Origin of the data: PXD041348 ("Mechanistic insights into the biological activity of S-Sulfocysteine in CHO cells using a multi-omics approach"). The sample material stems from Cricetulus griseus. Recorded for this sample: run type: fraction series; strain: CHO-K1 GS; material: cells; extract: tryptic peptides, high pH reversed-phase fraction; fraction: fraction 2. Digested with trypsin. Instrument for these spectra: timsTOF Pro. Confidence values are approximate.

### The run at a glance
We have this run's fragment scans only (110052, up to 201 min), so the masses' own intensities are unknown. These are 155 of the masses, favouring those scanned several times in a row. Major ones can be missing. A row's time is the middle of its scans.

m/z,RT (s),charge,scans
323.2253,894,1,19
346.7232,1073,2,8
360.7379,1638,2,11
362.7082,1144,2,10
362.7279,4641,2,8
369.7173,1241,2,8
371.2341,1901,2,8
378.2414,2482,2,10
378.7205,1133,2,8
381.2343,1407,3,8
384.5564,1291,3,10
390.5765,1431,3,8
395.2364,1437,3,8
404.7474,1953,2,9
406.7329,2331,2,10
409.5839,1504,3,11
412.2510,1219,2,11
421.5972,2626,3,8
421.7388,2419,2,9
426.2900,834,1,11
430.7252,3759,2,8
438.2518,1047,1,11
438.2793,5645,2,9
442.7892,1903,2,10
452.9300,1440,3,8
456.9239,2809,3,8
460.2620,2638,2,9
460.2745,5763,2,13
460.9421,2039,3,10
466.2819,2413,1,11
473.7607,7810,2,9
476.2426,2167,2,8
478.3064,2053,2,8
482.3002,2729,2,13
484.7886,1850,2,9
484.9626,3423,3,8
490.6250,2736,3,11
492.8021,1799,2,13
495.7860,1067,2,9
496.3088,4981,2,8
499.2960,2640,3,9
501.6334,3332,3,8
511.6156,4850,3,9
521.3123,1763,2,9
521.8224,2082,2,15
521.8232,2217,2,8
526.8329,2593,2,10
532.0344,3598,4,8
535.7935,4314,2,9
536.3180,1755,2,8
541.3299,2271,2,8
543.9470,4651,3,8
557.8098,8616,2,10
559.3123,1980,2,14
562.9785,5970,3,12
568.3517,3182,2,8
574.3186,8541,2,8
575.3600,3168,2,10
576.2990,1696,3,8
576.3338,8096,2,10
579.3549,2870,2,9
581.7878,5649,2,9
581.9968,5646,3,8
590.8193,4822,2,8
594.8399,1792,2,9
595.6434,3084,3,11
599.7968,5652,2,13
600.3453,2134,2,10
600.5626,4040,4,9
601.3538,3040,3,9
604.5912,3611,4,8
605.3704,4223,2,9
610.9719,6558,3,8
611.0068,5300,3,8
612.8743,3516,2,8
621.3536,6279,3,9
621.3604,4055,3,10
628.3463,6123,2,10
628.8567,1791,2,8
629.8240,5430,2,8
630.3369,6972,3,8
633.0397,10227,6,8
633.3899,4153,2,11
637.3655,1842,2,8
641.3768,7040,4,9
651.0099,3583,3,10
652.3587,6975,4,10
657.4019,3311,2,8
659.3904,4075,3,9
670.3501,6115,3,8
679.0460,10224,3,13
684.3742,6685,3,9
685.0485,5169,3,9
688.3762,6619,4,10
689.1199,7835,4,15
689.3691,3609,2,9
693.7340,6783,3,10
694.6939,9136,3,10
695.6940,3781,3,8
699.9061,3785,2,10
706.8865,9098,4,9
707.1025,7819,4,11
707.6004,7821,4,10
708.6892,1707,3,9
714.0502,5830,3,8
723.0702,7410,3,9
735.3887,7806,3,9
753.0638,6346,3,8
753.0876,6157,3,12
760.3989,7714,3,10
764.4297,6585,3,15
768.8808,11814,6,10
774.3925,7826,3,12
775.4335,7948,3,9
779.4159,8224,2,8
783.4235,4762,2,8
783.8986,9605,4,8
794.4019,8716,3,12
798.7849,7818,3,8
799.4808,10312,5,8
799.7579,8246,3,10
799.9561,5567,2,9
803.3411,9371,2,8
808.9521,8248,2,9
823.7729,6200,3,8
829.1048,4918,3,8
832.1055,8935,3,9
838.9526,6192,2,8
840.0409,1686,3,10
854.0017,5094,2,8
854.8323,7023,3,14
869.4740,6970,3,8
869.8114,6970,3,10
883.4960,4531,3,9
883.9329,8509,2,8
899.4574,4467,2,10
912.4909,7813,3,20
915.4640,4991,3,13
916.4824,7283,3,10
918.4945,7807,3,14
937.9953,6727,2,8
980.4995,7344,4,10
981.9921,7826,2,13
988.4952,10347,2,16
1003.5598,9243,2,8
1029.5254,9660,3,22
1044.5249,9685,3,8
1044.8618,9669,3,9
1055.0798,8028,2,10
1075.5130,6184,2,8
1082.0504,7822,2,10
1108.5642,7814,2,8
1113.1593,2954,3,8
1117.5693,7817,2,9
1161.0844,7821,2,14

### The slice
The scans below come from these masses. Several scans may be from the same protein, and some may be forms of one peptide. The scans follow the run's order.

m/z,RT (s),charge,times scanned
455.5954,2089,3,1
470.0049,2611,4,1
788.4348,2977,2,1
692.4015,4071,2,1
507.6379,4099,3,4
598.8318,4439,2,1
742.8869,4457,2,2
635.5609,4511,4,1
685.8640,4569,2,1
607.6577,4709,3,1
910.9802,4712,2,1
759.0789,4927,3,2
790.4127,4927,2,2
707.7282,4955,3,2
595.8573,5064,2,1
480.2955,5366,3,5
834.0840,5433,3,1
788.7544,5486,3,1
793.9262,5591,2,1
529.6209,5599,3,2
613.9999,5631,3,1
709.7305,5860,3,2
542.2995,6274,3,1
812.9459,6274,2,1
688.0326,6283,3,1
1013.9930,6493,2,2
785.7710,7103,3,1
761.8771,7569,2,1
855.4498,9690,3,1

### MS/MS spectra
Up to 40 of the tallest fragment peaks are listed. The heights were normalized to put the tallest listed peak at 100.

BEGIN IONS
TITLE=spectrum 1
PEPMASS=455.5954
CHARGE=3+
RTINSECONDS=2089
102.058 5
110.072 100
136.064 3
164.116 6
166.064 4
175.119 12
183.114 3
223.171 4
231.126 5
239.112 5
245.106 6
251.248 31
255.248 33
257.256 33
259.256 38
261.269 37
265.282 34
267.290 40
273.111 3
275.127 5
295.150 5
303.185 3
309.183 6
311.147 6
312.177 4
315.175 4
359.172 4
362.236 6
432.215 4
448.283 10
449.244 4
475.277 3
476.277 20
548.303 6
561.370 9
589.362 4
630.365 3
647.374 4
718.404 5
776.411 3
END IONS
Peak identities: 110.072 = imm. H | 175.119 = y1 | 295.150 = y2-NH3 | 312.177 = y2 | 362.236 = b1 | 432.215 = y3-NH3 | 448.283 = a2 | 476.277 = b2 | 548.303 = y4 | 561.370 = a3 | 589.362 = b3 | 647.374 = y5 | 718.404 = b4 | 776.411 = y6
What it could be:
* [TMTpro]-GNLEVVHHR	confident

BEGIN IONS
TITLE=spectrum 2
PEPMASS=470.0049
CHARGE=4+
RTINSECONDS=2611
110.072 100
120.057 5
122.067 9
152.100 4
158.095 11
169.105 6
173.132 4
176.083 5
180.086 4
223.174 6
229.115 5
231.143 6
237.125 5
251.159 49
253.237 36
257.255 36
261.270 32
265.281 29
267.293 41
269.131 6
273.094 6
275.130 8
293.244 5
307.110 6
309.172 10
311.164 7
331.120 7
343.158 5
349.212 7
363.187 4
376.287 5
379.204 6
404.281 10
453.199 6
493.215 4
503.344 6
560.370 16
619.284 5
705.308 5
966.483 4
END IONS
Peak identities: 110.072 = imm. H | 158.095 = y1-NH3 | 376.287 = a1 | 404.281 = b1 | 503.344 = b2 | 560.370 = b3 | 705.308 = y6
What it could be:
* [TMTpro]-VVGPHQLHSEANER	probable

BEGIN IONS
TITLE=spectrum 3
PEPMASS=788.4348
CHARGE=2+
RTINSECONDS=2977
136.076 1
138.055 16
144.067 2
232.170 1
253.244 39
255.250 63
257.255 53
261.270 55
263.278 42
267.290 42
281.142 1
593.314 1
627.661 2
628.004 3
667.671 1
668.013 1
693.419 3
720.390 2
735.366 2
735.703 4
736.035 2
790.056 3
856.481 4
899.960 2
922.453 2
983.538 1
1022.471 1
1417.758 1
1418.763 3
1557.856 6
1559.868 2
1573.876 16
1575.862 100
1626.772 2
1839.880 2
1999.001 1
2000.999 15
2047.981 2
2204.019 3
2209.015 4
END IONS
Peak identities: 136.076 = imm. Y | 693.419 = y3 | 720.390 = b4 | 856.481 = y4 | 1575.862 = prec
What it could be:
* [TMTpro]-GTEQYQNK[TMTpro]	probable

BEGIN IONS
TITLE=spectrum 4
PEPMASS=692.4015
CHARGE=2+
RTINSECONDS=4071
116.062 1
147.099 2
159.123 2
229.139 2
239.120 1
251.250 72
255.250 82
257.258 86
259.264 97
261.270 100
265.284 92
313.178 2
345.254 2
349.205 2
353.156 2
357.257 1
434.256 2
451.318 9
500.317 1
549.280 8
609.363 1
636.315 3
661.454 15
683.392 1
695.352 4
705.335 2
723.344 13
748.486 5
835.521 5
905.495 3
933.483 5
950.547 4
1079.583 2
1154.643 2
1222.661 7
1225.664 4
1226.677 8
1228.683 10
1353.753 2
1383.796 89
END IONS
Peak identities: 434.256 = b1 | 451.318 = y1 | 549.280 = b2 | 636.315 = b3 | 661.454 = y3 | 683.392 = prec-H2O(2+) | 695.352 = a4 | 705.335 = b4-H2O | 723.344 = b4 | 748.486 = y4 | 835.521 = y5 | 933.483 = b6 | 950.547 = y6 | 1383.796 = prec
What it could be:
* [TMTpro]-EDSSPLK[TMTpro]	probable

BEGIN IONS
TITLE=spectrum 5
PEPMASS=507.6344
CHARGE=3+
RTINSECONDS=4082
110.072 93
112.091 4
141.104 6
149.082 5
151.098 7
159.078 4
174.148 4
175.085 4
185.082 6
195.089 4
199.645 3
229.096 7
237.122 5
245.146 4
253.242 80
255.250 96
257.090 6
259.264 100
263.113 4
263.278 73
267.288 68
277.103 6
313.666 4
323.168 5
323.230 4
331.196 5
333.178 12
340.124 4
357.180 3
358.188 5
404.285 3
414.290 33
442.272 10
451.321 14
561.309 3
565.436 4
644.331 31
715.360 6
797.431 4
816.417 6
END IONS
Peak identities: 110.072 = imm. H | 313.666 = b3-H2O(2+) | 358.188 = b4(2+) | 442.272 = b1 | 451.321 = y1 | 644.331 = b3
What it could be:
* [TMTpro]-HSDAELLK[TMTpro]	probable

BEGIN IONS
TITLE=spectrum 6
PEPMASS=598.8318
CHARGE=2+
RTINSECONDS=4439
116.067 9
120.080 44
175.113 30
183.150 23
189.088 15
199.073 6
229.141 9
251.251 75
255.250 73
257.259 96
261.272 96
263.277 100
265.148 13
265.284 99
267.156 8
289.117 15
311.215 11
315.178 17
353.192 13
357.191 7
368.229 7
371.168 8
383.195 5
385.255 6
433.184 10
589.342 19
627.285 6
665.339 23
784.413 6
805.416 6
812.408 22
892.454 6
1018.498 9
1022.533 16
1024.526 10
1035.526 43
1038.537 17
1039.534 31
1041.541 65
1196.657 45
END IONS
Peak identities: 120.080 = imm. F | 368.229 = y3-NH3 | 385.255 = y3 | 589.342 = y5 | 665.339 = b4 | 784.413 = a5 | 805.416 = y7 | 812.408 = b5 | 1022.533 = b7 | 1196.657 = prec
What it could be:
* [TMTpro]-SSEGFPIR	probable

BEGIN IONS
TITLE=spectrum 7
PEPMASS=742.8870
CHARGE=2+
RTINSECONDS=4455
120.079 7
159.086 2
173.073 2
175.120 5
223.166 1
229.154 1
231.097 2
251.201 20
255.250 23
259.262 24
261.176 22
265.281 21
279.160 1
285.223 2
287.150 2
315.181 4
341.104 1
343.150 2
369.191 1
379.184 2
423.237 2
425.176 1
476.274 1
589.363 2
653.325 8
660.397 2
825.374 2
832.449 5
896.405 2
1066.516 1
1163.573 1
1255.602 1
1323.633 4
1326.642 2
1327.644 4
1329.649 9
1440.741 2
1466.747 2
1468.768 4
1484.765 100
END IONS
Peak identities: 120.079 = imm. F | 175.120 = y1 | 423.237 = y3 | 476.274 = b2 | 589.363 = b3 | 653.325 = y5 | 660.397 = b4 | 825.374 = y7 | 832.449 = b6 | 896.405 = y8 | 1066.516 = y10 | 1163.573 = b9 | 1484.765 = prec
What it could be:
* [TMTpro]-NGLAGDTETFR	probable

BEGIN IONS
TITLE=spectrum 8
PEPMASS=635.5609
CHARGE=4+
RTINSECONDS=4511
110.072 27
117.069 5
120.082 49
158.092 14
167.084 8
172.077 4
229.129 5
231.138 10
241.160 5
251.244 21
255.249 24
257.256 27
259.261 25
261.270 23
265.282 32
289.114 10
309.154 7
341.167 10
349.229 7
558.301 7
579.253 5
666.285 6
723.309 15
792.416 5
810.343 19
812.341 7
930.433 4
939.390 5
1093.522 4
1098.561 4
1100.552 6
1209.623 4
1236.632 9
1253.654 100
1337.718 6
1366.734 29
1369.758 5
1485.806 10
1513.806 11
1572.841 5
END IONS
Peak identities: 110.072 = imm. H | 120.082 = imm. F | 158.092 = y1-NH3 | 579.253 = y5 | 666.285 = y6 | 723.309 = y7 | 792.416 = b12-NH3(2+) | 810.343 = y8 | 939.390 = y9 | 1236.632 = b9-NH3 | 1253.654 = b9 | 1366.734 = b10 | 1485.806 = a11 | 1513.806 = b11
What it could be:
* [TMTpro]-EVAHRPGSDLFSESGSEMSGR	probable

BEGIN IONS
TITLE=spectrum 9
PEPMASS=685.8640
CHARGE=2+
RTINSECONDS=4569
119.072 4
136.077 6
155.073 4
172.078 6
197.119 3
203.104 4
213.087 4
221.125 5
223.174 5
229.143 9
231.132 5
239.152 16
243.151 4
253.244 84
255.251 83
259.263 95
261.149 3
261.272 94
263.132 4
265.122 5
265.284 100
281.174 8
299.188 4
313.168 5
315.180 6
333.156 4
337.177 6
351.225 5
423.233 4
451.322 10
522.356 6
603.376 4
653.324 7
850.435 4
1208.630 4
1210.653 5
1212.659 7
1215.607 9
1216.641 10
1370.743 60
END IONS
Peak identities: 423.233 = y3 | 603.376 = b4 | 653.324 = y5
What it could be:
* [TMTpro]-GLAGDTETFR	possible

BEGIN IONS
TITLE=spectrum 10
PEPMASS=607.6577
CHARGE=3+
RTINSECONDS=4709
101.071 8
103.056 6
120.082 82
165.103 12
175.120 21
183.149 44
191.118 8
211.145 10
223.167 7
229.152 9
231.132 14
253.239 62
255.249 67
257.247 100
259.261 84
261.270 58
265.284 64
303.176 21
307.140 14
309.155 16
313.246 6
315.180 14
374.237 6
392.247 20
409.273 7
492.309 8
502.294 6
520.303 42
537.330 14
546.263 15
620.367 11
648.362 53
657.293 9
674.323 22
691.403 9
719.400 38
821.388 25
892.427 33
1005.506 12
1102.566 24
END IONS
Peak identities: 101.071 = imm. Q | 120.082 = imm. F | 175.120 = y1 | 183.149 = internal PL-CO | 211.145 = internal PL | 303.176 = y2 | 392.247 = b1 | 492.309 = a2 | 502.294 = b2-H2O | 520.303 = b2 | 546.263 = y5 | 620.367 = a3 | 648.362 = b3 | 657.293 = y6-NH3 | 674.323 = y6 | 691.403 = a4 | 719.400 = b4 | 821.388 = y7 | 892.427 = y8 | 1005.506 = y9 | 1102.566 = y10
What it could be:
* [TMTpro]-SQQAPLAFQAGDQR	confident

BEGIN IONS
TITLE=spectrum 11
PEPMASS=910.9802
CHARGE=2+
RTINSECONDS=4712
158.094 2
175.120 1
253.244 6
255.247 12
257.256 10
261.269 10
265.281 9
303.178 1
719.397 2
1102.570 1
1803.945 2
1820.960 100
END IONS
The same neutral mass as scan 10, in a different charge state and at about the same time. The peaks in common include that scan's b4, y1, y2 and y10.
Peak identities: 158.094 = y1-NH3 | 175.120 = y1 | 303.178 = y2 | 719.397 = b4 | 1102.570 = y10 | 1820.960 = prec
What it could be:
* [TMTpro]-SQQAPLAFQAGDQR	possible

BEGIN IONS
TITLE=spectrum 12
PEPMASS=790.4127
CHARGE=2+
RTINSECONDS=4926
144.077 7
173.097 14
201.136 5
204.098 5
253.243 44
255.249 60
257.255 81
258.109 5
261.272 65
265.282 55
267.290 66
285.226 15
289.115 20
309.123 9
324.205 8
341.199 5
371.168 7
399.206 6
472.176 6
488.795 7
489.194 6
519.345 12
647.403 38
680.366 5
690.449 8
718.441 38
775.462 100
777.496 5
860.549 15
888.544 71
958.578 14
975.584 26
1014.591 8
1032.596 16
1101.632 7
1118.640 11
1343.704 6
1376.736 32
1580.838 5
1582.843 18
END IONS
Peak identities: 204.098 = y2 | 519.345 = b2 | 647.403 = b3 | 690.449 = a4 | 718.441 = b4 | 775.462 = b5 | 860.549 = a6 | 888.544 = b6 | 975.584 = b7 | 1014.591 = b8-H2O | 1032.596 = b8 | 1101.632 = b9-H2O | 1376.736 = b11
What it could be:
* [TMTpro]-TLQAGLSGSQEAN	confident

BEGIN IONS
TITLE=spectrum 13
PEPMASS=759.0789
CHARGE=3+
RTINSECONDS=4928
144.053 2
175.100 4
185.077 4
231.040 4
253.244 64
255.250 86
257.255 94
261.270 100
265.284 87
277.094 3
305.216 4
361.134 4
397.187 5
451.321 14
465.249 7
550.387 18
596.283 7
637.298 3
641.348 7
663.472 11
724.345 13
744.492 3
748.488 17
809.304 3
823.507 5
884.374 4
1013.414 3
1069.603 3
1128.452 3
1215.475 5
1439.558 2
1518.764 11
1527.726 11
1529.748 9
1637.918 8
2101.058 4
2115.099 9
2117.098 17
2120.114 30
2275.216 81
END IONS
Peak identities: 305.216 = whole tag | 451.321 = y1 | 465.249 = b1 | 550.387 = y2 | 637.298 = b3 | 641.348 = b6(2+) | 748.488 = y4 | 1069.603 = b4 | 1527.726 = b8
What it could be:
* [TMTpro]-C[Carbamidomethyl]GDK[TMTpro]PDMDPTVK[TMTpro]	probable

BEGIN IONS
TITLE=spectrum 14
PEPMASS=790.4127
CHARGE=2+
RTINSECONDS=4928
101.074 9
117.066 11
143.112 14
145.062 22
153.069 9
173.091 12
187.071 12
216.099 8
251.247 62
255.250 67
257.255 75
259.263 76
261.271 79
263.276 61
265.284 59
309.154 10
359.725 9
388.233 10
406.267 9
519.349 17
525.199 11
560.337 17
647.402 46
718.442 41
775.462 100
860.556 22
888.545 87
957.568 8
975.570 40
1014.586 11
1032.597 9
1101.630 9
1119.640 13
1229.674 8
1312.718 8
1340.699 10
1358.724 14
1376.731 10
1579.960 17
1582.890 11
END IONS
Same precursor as scan 12 and at about the same time. Recurring here: scan 12's b2, b3, b4, b5, b6, b7, b8 and b11.
Peak identities: 187.071 = y2-NH3 | 406.267 = b1 | 519.349 = b2 | 647.402 = b3 | 718.442 = b4 | 775.462 = b5 | 860.556 = a6 | 888.545 = b6 | 957.568 = b7-H2O | 975.570 = b7 | 1014.586 = b8-H2O | 1032.597 = b8 | 1101.630 = b9-H2O | 1119.640 = b9 | 1229.674 = b10-H2O | 1358.724 = b11-H2O | 1376.731 = b11
What it could be:
* [TMTpro]-TLQAGLSGSQEAN	confident

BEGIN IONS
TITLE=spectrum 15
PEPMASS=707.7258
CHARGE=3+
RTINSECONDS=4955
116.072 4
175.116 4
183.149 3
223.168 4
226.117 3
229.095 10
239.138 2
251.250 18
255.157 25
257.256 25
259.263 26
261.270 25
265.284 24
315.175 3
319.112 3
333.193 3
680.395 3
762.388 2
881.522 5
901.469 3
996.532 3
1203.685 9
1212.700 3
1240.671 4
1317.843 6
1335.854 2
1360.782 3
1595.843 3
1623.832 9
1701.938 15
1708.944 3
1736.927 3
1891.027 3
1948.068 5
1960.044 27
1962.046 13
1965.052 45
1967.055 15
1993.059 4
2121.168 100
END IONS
Peak identities: 175.116 = y1 | 680.395 = y12(2+) | 762.388 = b4 | 881.522 = y8 | 901.469 = b5-NH3 | 1203.685 = y11 | 1240.671 = b8 | 1595.843 = a12 | 1623.832 = b12 | 1701.938 = y15 | 1736.927 = b13 | 2121.168 = prec
What it could be:
* [TMTpro]-DVNERPPQPQASIPLR	probable

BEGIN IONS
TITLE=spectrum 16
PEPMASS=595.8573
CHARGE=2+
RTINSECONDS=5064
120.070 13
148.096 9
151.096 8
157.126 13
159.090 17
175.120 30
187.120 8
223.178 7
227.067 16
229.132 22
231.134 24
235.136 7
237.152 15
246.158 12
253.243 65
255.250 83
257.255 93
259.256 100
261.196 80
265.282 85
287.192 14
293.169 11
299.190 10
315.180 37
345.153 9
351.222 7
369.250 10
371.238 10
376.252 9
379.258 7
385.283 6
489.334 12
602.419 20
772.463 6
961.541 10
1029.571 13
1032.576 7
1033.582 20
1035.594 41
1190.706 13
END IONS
Peak identities: 175.120 = y1 | 229.132 = y2-NH3 | 246.158 = y2 | 376.252 = b1 | 489.334 = b2 | 602.419 = b3 | 1190.706 = prec
What it could be:
* [TMTpro]-ALLVEDAR	probable

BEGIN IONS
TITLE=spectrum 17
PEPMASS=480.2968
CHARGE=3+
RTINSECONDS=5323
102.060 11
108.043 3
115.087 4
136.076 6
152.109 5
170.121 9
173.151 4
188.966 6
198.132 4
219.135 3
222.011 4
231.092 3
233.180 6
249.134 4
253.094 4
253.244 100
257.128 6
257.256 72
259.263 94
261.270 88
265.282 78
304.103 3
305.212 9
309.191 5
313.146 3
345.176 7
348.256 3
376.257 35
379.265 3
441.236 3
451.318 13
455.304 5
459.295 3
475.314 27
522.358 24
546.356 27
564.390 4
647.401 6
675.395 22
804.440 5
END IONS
Peak identities: 305.212 = whole tag | 348.256 = a1 | 376.257 = b1 | 451.318 = y1 | 475.314 = b2 | 522.358 = y2 | 546.356 = b3 | 647.401 = a4 | 675.395 = b4 | 804.440 = b5
What it could be:
* [TMTpro]-AVAEELAK[TMTpro]	confident

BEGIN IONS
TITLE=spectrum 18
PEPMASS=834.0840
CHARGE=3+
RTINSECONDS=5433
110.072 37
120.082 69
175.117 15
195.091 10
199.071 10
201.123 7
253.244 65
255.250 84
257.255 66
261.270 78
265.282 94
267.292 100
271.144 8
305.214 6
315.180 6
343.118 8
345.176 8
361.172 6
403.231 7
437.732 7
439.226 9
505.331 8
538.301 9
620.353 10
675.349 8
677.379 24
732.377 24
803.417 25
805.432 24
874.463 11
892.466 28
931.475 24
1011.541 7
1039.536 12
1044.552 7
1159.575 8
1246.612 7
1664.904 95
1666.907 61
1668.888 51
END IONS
Peak identities: 110.072 = imm. H | 120.082 = imm. F | 175.117 = y1 | 305.214 = whole tag | 439.226 = y3 | 505.331 = b2 | 538.301 = y4 | 620.353 = b3 | 675.349 = y5 | 677.379 = b4 | 732.377 = y6 | 803.417 = y7 | 805.432 = b5 | 874.463 = b6-H2O | 892.466 = b6 | 931.475 = y8 | 1011.541 = a7 | 1039.536 = b7 | 1044.552 = y9 | 1159.575 = y10 | 1246.612 = y11
What it could be:
* [TMTpro]-LSDGQSFSQSDLQAGHVTYR	confident

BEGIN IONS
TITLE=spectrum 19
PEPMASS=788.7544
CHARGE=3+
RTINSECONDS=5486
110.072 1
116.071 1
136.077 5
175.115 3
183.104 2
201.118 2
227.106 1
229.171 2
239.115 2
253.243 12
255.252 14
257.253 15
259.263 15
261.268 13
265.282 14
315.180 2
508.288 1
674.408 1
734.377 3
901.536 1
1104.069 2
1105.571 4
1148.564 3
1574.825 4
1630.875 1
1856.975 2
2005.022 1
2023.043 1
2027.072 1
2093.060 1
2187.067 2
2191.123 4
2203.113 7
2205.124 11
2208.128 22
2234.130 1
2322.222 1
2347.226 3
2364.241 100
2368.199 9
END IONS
Peak identities: 136.077 = imm. Y | 508.288 = y4 | 674.408 = b3 | 734.377 = y6 | 901.536 = b5 | 1148.564 = y9 | 1630.875 = b11 | 1856.975 = b13 | 2027.072 = b15 | 2364.241 = prec
What it could be:
* [TMTpro]-QQLQVISDREEPEVAYR	probable

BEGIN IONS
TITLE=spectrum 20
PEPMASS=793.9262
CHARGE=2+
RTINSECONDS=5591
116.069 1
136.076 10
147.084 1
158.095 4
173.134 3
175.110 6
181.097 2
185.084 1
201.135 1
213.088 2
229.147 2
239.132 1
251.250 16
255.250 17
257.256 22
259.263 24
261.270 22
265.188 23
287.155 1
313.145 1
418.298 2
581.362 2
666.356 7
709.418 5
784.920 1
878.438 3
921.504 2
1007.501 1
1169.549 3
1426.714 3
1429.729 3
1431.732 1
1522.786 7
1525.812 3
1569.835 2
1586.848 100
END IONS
Peak identities: 136.076 = imm. Y | 158.095 = y1-NH3 | 418.298 = b1 | 581.362 = b2 | 666.356 = y5 | 709.418 = b3 | 784.920 = prec-H2O(2+) | 878.438 = y7 | 921.504 = b5 | 1169.549 = y9 | 1586.848 = prec
What it could be:
* [TMTpro]-LYQPDSLQYR	probable

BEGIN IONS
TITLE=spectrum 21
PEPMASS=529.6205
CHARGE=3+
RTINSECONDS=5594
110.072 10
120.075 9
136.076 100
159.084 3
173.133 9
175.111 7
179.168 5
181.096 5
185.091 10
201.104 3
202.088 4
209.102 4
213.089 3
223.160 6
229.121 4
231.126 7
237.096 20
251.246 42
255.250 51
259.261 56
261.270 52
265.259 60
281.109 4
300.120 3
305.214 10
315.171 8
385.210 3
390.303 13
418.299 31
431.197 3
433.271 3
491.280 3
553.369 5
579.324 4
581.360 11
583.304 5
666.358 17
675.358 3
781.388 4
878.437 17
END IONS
Same neutral mass as scan 20, in a different charge state and at about the same time. The peaks in common include that scan's b1, b2, y5 and y7.
Peak identities: 136.076 = imm. Y | 300.120 = internal PDS | 305.214 = whole tag | 390.303 = a1 | 418.299 = b1 | 553.369 = a2 | 579.324 = y4 | 581.360 = b2 | 666.358 = y5 | 781.388 = y6 | 878.437 = y7
What it could be:
* [TMTpro]-LYQPDSLQYR	confident

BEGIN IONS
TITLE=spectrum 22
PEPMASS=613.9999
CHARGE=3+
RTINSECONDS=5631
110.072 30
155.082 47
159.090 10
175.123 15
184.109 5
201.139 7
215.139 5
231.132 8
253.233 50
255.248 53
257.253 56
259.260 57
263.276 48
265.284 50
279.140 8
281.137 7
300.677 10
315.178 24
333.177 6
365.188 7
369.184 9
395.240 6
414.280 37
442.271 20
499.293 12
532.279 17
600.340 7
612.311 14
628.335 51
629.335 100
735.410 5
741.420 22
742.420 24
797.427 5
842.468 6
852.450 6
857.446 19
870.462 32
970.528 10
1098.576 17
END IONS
Peak identities: 110.072 = imm. H | 155.082 = internal PG | 414.280 = a1 | 442.271 = b1 | 499.293 = b2 | 532.279 = y5 | 600.340 = a3 | 612.311 = y6-NH3 | 628.335 = b3 | 629.335 = y6 | 741.420 = b4 | 742.420 = y7 | 842.468 = a5 | 852.450 = b5-H2O | 857.446 = y8 | 870.462 = b5 | 970.528 = y9 | 1098.576 = b7
What it could be:
* [TMTpro]-HGELELDIPGAQTR	confident

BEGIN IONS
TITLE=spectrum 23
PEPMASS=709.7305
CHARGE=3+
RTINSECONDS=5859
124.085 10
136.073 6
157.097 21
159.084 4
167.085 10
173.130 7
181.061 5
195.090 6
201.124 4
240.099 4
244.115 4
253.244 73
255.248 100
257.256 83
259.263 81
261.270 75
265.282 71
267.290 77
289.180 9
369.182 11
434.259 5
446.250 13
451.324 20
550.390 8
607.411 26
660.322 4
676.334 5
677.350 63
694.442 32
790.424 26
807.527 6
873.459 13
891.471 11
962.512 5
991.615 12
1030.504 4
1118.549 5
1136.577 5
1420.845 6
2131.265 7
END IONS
Peak identities: 434.259 = b1 | 451.324 = y1 | 550.390 = y2 | 607.411 = y3 | 660.322 = b3-NH3 | 677.350 = b3 | 694.442 = y4 | 790.424 = b4 | 807.527 = y5 | 873.459 = b5-H2O | 891.471 = b5 | 962.512 = b6 | 991.615 = y7 | 1136.577 = b8
What it could be:
* [TMTpro]-EQDITASSPSLSGVK[TMTpro]	confident

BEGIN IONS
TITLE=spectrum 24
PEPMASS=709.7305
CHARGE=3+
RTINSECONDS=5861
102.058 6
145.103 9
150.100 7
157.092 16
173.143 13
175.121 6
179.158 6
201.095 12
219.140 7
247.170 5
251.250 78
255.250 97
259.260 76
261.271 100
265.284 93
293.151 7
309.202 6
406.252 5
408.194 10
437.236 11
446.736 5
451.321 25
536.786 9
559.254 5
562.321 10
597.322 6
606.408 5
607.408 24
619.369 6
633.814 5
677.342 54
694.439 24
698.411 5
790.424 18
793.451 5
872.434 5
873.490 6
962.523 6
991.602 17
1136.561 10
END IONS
The same precursor as scan 23 and at about the same time. Shared peaks include scan 23's b3, b4, b6, b8, y1, y3, y4 and y7.
Peak identities: 451.321 = y1 | 562.321 = b2 | 607.408 = y3 | 677.342 = b3 | 694.439 = y4 | 790.424 = b4 | 962.523 = b6 | 991.602 = y7 | 1136.561 = b8
What it could be:
* [TMTpro]-EQDITASSPSLSGVK[TMTpro]	confident

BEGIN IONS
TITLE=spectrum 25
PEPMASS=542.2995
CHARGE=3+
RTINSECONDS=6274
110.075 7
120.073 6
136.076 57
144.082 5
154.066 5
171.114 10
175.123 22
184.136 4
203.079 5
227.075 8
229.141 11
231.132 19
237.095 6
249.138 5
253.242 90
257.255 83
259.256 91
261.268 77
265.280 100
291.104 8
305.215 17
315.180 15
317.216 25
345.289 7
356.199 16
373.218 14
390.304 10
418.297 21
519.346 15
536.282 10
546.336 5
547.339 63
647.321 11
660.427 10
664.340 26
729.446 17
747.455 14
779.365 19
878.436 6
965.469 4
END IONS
Peak identities: 136.076 = imm. Y | 305.215 = whole tag | 373.218 = y3 | 390.304 = a1 | 418.297 = b1 | 519.346 = a2 | 536.282 = y4 | 547.339 = b2 | 660.427 = b3 | 664.340 = y5 | 729.446 = b4-H2O | 747.455 = b4 | 779.365 = y6 | 878.436 = y7 | 965.469 = y8
What it could be:
* [TMTpro]-LEISVDQYPTR	confident

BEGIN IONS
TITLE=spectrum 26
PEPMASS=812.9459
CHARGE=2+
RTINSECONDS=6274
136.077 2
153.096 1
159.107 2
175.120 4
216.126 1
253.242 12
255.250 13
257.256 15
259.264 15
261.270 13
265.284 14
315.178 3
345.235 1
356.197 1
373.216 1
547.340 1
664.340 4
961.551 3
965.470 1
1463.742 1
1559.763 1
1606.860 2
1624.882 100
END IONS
The same neutral mass as scan 25, at another charge and at about the same time. The peaks in common include that scan's b2, y3, y5 and y8.
Peak identities: 136.077 = imm. Y | 175.120 = y1 | 356.197 = y3-NH3 | 373.216 = y3 | 547.340 = b2 | 664.340 = y5 | 961.551 = b6 | 965.470 = y8 | 1624.882 = prec
What it could be:
* [TMTpro]-LEISVDQYPTR	probable

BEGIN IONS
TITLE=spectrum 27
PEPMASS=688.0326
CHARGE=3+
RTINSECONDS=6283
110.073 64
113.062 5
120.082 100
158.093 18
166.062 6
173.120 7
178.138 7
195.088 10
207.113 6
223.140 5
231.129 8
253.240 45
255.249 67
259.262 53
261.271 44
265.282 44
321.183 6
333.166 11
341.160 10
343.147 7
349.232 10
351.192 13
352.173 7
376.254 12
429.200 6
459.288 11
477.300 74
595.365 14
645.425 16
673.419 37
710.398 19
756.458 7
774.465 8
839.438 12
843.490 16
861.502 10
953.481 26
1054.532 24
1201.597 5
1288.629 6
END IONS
Peak identities: 110.073 = imm. H | 120.082 = imm. F | 158.093 = y1-NH3 | 195.088 = internal HG | 351.192 = y3-H2O | 352.173 = y3-NH3 | 376.254 = b1 | 459.288 = b2-H2O | 477.300 = b2 | 595.365 = y5 | 645.425 = a4 | 673.419 = b4 | 710.398 = y6 | 756.458 = b5-H2O | 774.465 = b5 | 839.438 = y7 | 843.490 = b6-H2O | 861.502 = b6 | 953.481 = y8 | 1054.532 = y9 | 1201.597 = y10 | 1288.629 = y11
What it could be:
* [TMTpro]-ATPVTSFTNEDLLHGR	confident

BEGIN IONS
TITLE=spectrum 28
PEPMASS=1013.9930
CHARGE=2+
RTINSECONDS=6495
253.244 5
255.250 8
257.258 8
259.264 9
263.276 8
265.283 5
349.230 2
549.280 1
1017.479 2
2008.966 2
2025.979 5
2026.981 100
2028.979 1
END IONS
Peak identities: 549.280 = b2 | 1017.479 = b6 | 2026.981 = prec
What it could be:
* [TMTpro]-EDQPQDGSLGTFSWR	possible

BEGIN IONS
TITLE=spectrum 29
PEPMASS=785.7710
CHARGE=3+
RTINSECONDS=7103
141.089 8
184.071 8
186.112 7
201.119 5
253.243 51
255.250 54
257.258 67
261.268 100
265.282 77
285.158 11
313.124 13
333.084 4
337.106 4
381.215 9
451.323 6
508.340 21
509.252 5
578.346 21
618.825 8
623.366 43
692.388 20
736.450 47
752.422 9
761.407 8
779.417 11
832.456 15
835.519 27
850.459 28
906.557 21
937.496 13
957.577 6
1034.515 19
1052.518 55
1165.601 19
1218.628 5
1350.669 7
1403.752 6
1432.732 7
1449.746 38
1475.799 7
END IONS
Peak identities: 451.323 = y1 | 508.340 = y2 | 578.346 = b3 | 623.366 = y3 | 692.388 = b4 | 736.450 = y4 | 761.407 = b5-H2O | 779.417 = b5 | 832.456 = y14(2+) | 835.519 = y5 | 850.459 = b6 | 906.557 = y6 | 937.496 = b7 | 1034.515 = b8-H2O | 1052.518 = b8 | 1165.601 = b9 | 1218.628 = b10-H2O | 1350.669 = b11 | 1432.732 = b12-NH3 | 1449.746 = b12
What it could be:
* [TMTpro]-SSVNSASDLANVAVIDGK[TMTpro]	confident

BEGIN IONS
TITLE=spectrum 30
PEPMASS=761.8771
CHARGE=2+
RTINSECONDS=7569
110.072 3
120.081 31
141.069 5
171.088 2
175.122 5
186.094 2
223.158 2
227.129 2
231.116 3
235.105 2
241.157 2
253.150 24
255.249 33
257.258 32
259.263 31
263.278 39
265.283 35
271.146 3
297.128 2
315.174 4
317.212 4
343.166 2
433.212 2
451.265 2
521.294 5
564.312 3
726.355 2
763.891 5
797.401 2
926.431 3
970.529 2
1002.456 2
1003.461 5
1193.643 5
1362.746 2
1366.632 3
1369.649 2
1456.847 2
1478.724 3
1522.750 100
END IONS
Peak identities: 120.081 = imm. F | 175.122 = y1 | 433.212 = y3-NH3 | 521.294 = b2 | 726.355 = y5 | 797.401 = b4 | 926.431 = b5 | 1002.456 = y7 | 1522.750 = prec
What it could be:
* [TMTpro]-TDFEEFFQR	probable

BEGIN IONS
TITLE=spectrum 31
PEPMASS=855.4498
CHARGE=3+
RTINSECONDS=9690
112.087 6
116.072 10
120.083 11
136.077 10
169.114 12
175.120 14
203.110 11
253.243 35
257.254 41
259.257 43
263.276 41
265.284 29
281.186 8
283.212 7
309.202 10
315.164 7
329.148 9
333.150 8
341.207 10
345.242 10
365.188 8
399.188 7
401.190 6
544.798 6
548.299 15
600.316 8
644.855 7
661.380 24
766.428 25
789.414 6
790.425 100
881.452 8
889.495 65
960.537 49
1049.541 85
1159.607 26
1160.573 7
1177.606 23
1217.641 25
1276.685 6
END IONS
Peak identities: 112.087 = imm. R-NH3 | 120.083 = imm. F | 175.120 = y1 | 329.148 = internal AQE | 548.299 = b2 | 661.380 = b3 | 766.428 = y6 | 790.425 = b4 | 881.452 = y7 | 889.495 = b5 | 960.537 = b6 | 1049.541 = y9 | 1159.607 = y10-H2O | 1160.573 = y10-NH3 | 1177.606 = y10 | 1217.641 = b8 | 1276.685 = y11
What it could be:
* [TMTpro]-DQLEVAQEAVQPADIMFSLR	confident

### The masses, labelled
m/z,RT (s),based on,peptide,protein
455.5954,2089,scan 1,[TMTpro]-GNLEVVHHR,Elp1
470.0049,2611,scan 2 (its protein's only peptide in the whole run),[TMTpro]-VVGPHQLHSEANER,Timm29 (rests on one peptide)
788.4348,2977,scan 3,[TMTpro]-GTEQYQNK[TMTpro],DNA primase large subunit (G3HZP7)
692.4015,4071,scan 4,[TMTpro]-EDSSPLK[TMTpro],Elp1
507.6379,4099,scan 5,[TMTpro]-HSDAELLK[TMTpro],DNA primase large subunit (G3HZP7)
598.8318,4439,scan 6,[TMTpro]-SSEGFPIR,Elp1
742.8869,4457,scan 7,[TMTpro]-NGLAGDTETFR,Cspg4
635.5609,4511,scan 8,[TMTpro]-EVAHRPGSDLFSESGSEMSGR,Elp1
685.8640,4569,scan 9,[TMTpro]-GLAGDTETFR (uncertain),"Cspg4, if the peptide is right"
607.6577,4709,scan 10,[TMTpro]-SQQAPLAFQAGDQR,Cspg4
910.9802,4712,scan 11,[TMTpro]-SQQAPLAFQAGDQR (uncertain),"Cspg4, if the peptide is right"
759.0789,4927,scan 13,[TMTpro]-C[Carbamidomethyl]GDK[TMTpro]PDMDPTVK[TMTpro],Elp1
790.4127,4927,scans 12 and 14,[TMTpro]-TLQAGLSGSQEAN,Elp1
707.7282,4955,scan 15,[TMTpro]-DVNERPPQPQASIPLR,Cspg4
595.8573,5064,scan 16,[TMTpro]-ALLVEDAR,Tbrg4
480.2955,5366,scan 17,[TMTpro]-AVAEELAK[TMTpro],Tbrg4
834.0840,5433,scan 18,[TMTpro]-LSDGQSFSQSDLQAGHVTYR,Cspg4
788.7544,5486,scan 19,[TMTpro]-QQLQVISDREEPEVAYR,Cspg4
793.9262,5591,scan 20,[TMTpro]-LYQPDSLQYR,Elp1
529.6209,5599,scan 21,[TMTpro]-LYQPDSLQYR,Elp1
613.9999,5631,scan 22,[TMTpro]-HGELELDIPGAQTR,Cspg4
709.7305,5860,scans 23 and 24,[TMTpro]-EQDITASSPSLSGVK[TMTpro],DNA primase large subunit (G3HZP7)
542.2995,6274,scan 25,[TMTpro]-LEISVDQYPTR,Cspg4
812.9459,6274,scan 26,[TMTpro]-LEISVDQYPTR,Cspg4
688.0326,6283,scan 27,[TMTpro]-ATPVTSFTNEDLLHGR,Cspg4
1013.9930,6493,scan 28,[TMTpro]-EDQPQDGSLGTFSWR (uncertain),"Cspg4, if the peptide is right"
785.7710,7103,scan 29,[TMTpro]-SSVNSASDLANVAVIDGK[TMTpro],Elp1
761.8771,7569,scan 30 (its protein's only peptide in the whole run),[TMTpro]-TDFEEFFQR,Ubiquinol-cytochrome-c reductase complex assembly factor 1 isoform X3 (A0A9J7G822) (rests on one peptide)
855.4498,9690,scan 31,[TMTpro]-DQLEVAQEAVQPADIMFSLR,Cspg4

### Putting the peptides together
- Scans 1, 4, 6, 8, 12, 13, 14, 20, 21 and 29: 8 peptides of Elongator complex protein 1 (Elp1, G3H9F5). These scans cover residues 311-317, 380-397, 453-464, 595-602, 672-684, 714-722, 977-986 and 1156-1176 of its 1331 residues.
- Scans 3, 5, 23 and 24: 3 peptides of DNA primase large subunit (I79_016555, G3HZP7). These scans cover residues 66-73, 163-177 and 388-395 of its 507 residues.
- Scans 7, 10, 15, 18, 19, 22, 25, 26, 27 and 31: 9 peptides of Chondroitin sulfate proteoglycan 4 (Cspg4, A0A9J7JMH9). These scans cover residues 234-247, 296-306, 478-491, 842-861, 955-970, 1261-1280, 1828-1843, 1965-1981 and 2267-2277 of its 2323 residues. Scans 9, 11 and 28 may belong here too.
- Scans 16 and 17: 2 peptides of FAST kinase domain-containing protein 4 (Tbrg4, G3HMC7). These scans cover residues 117-124 and 622-629 of its 629 residues.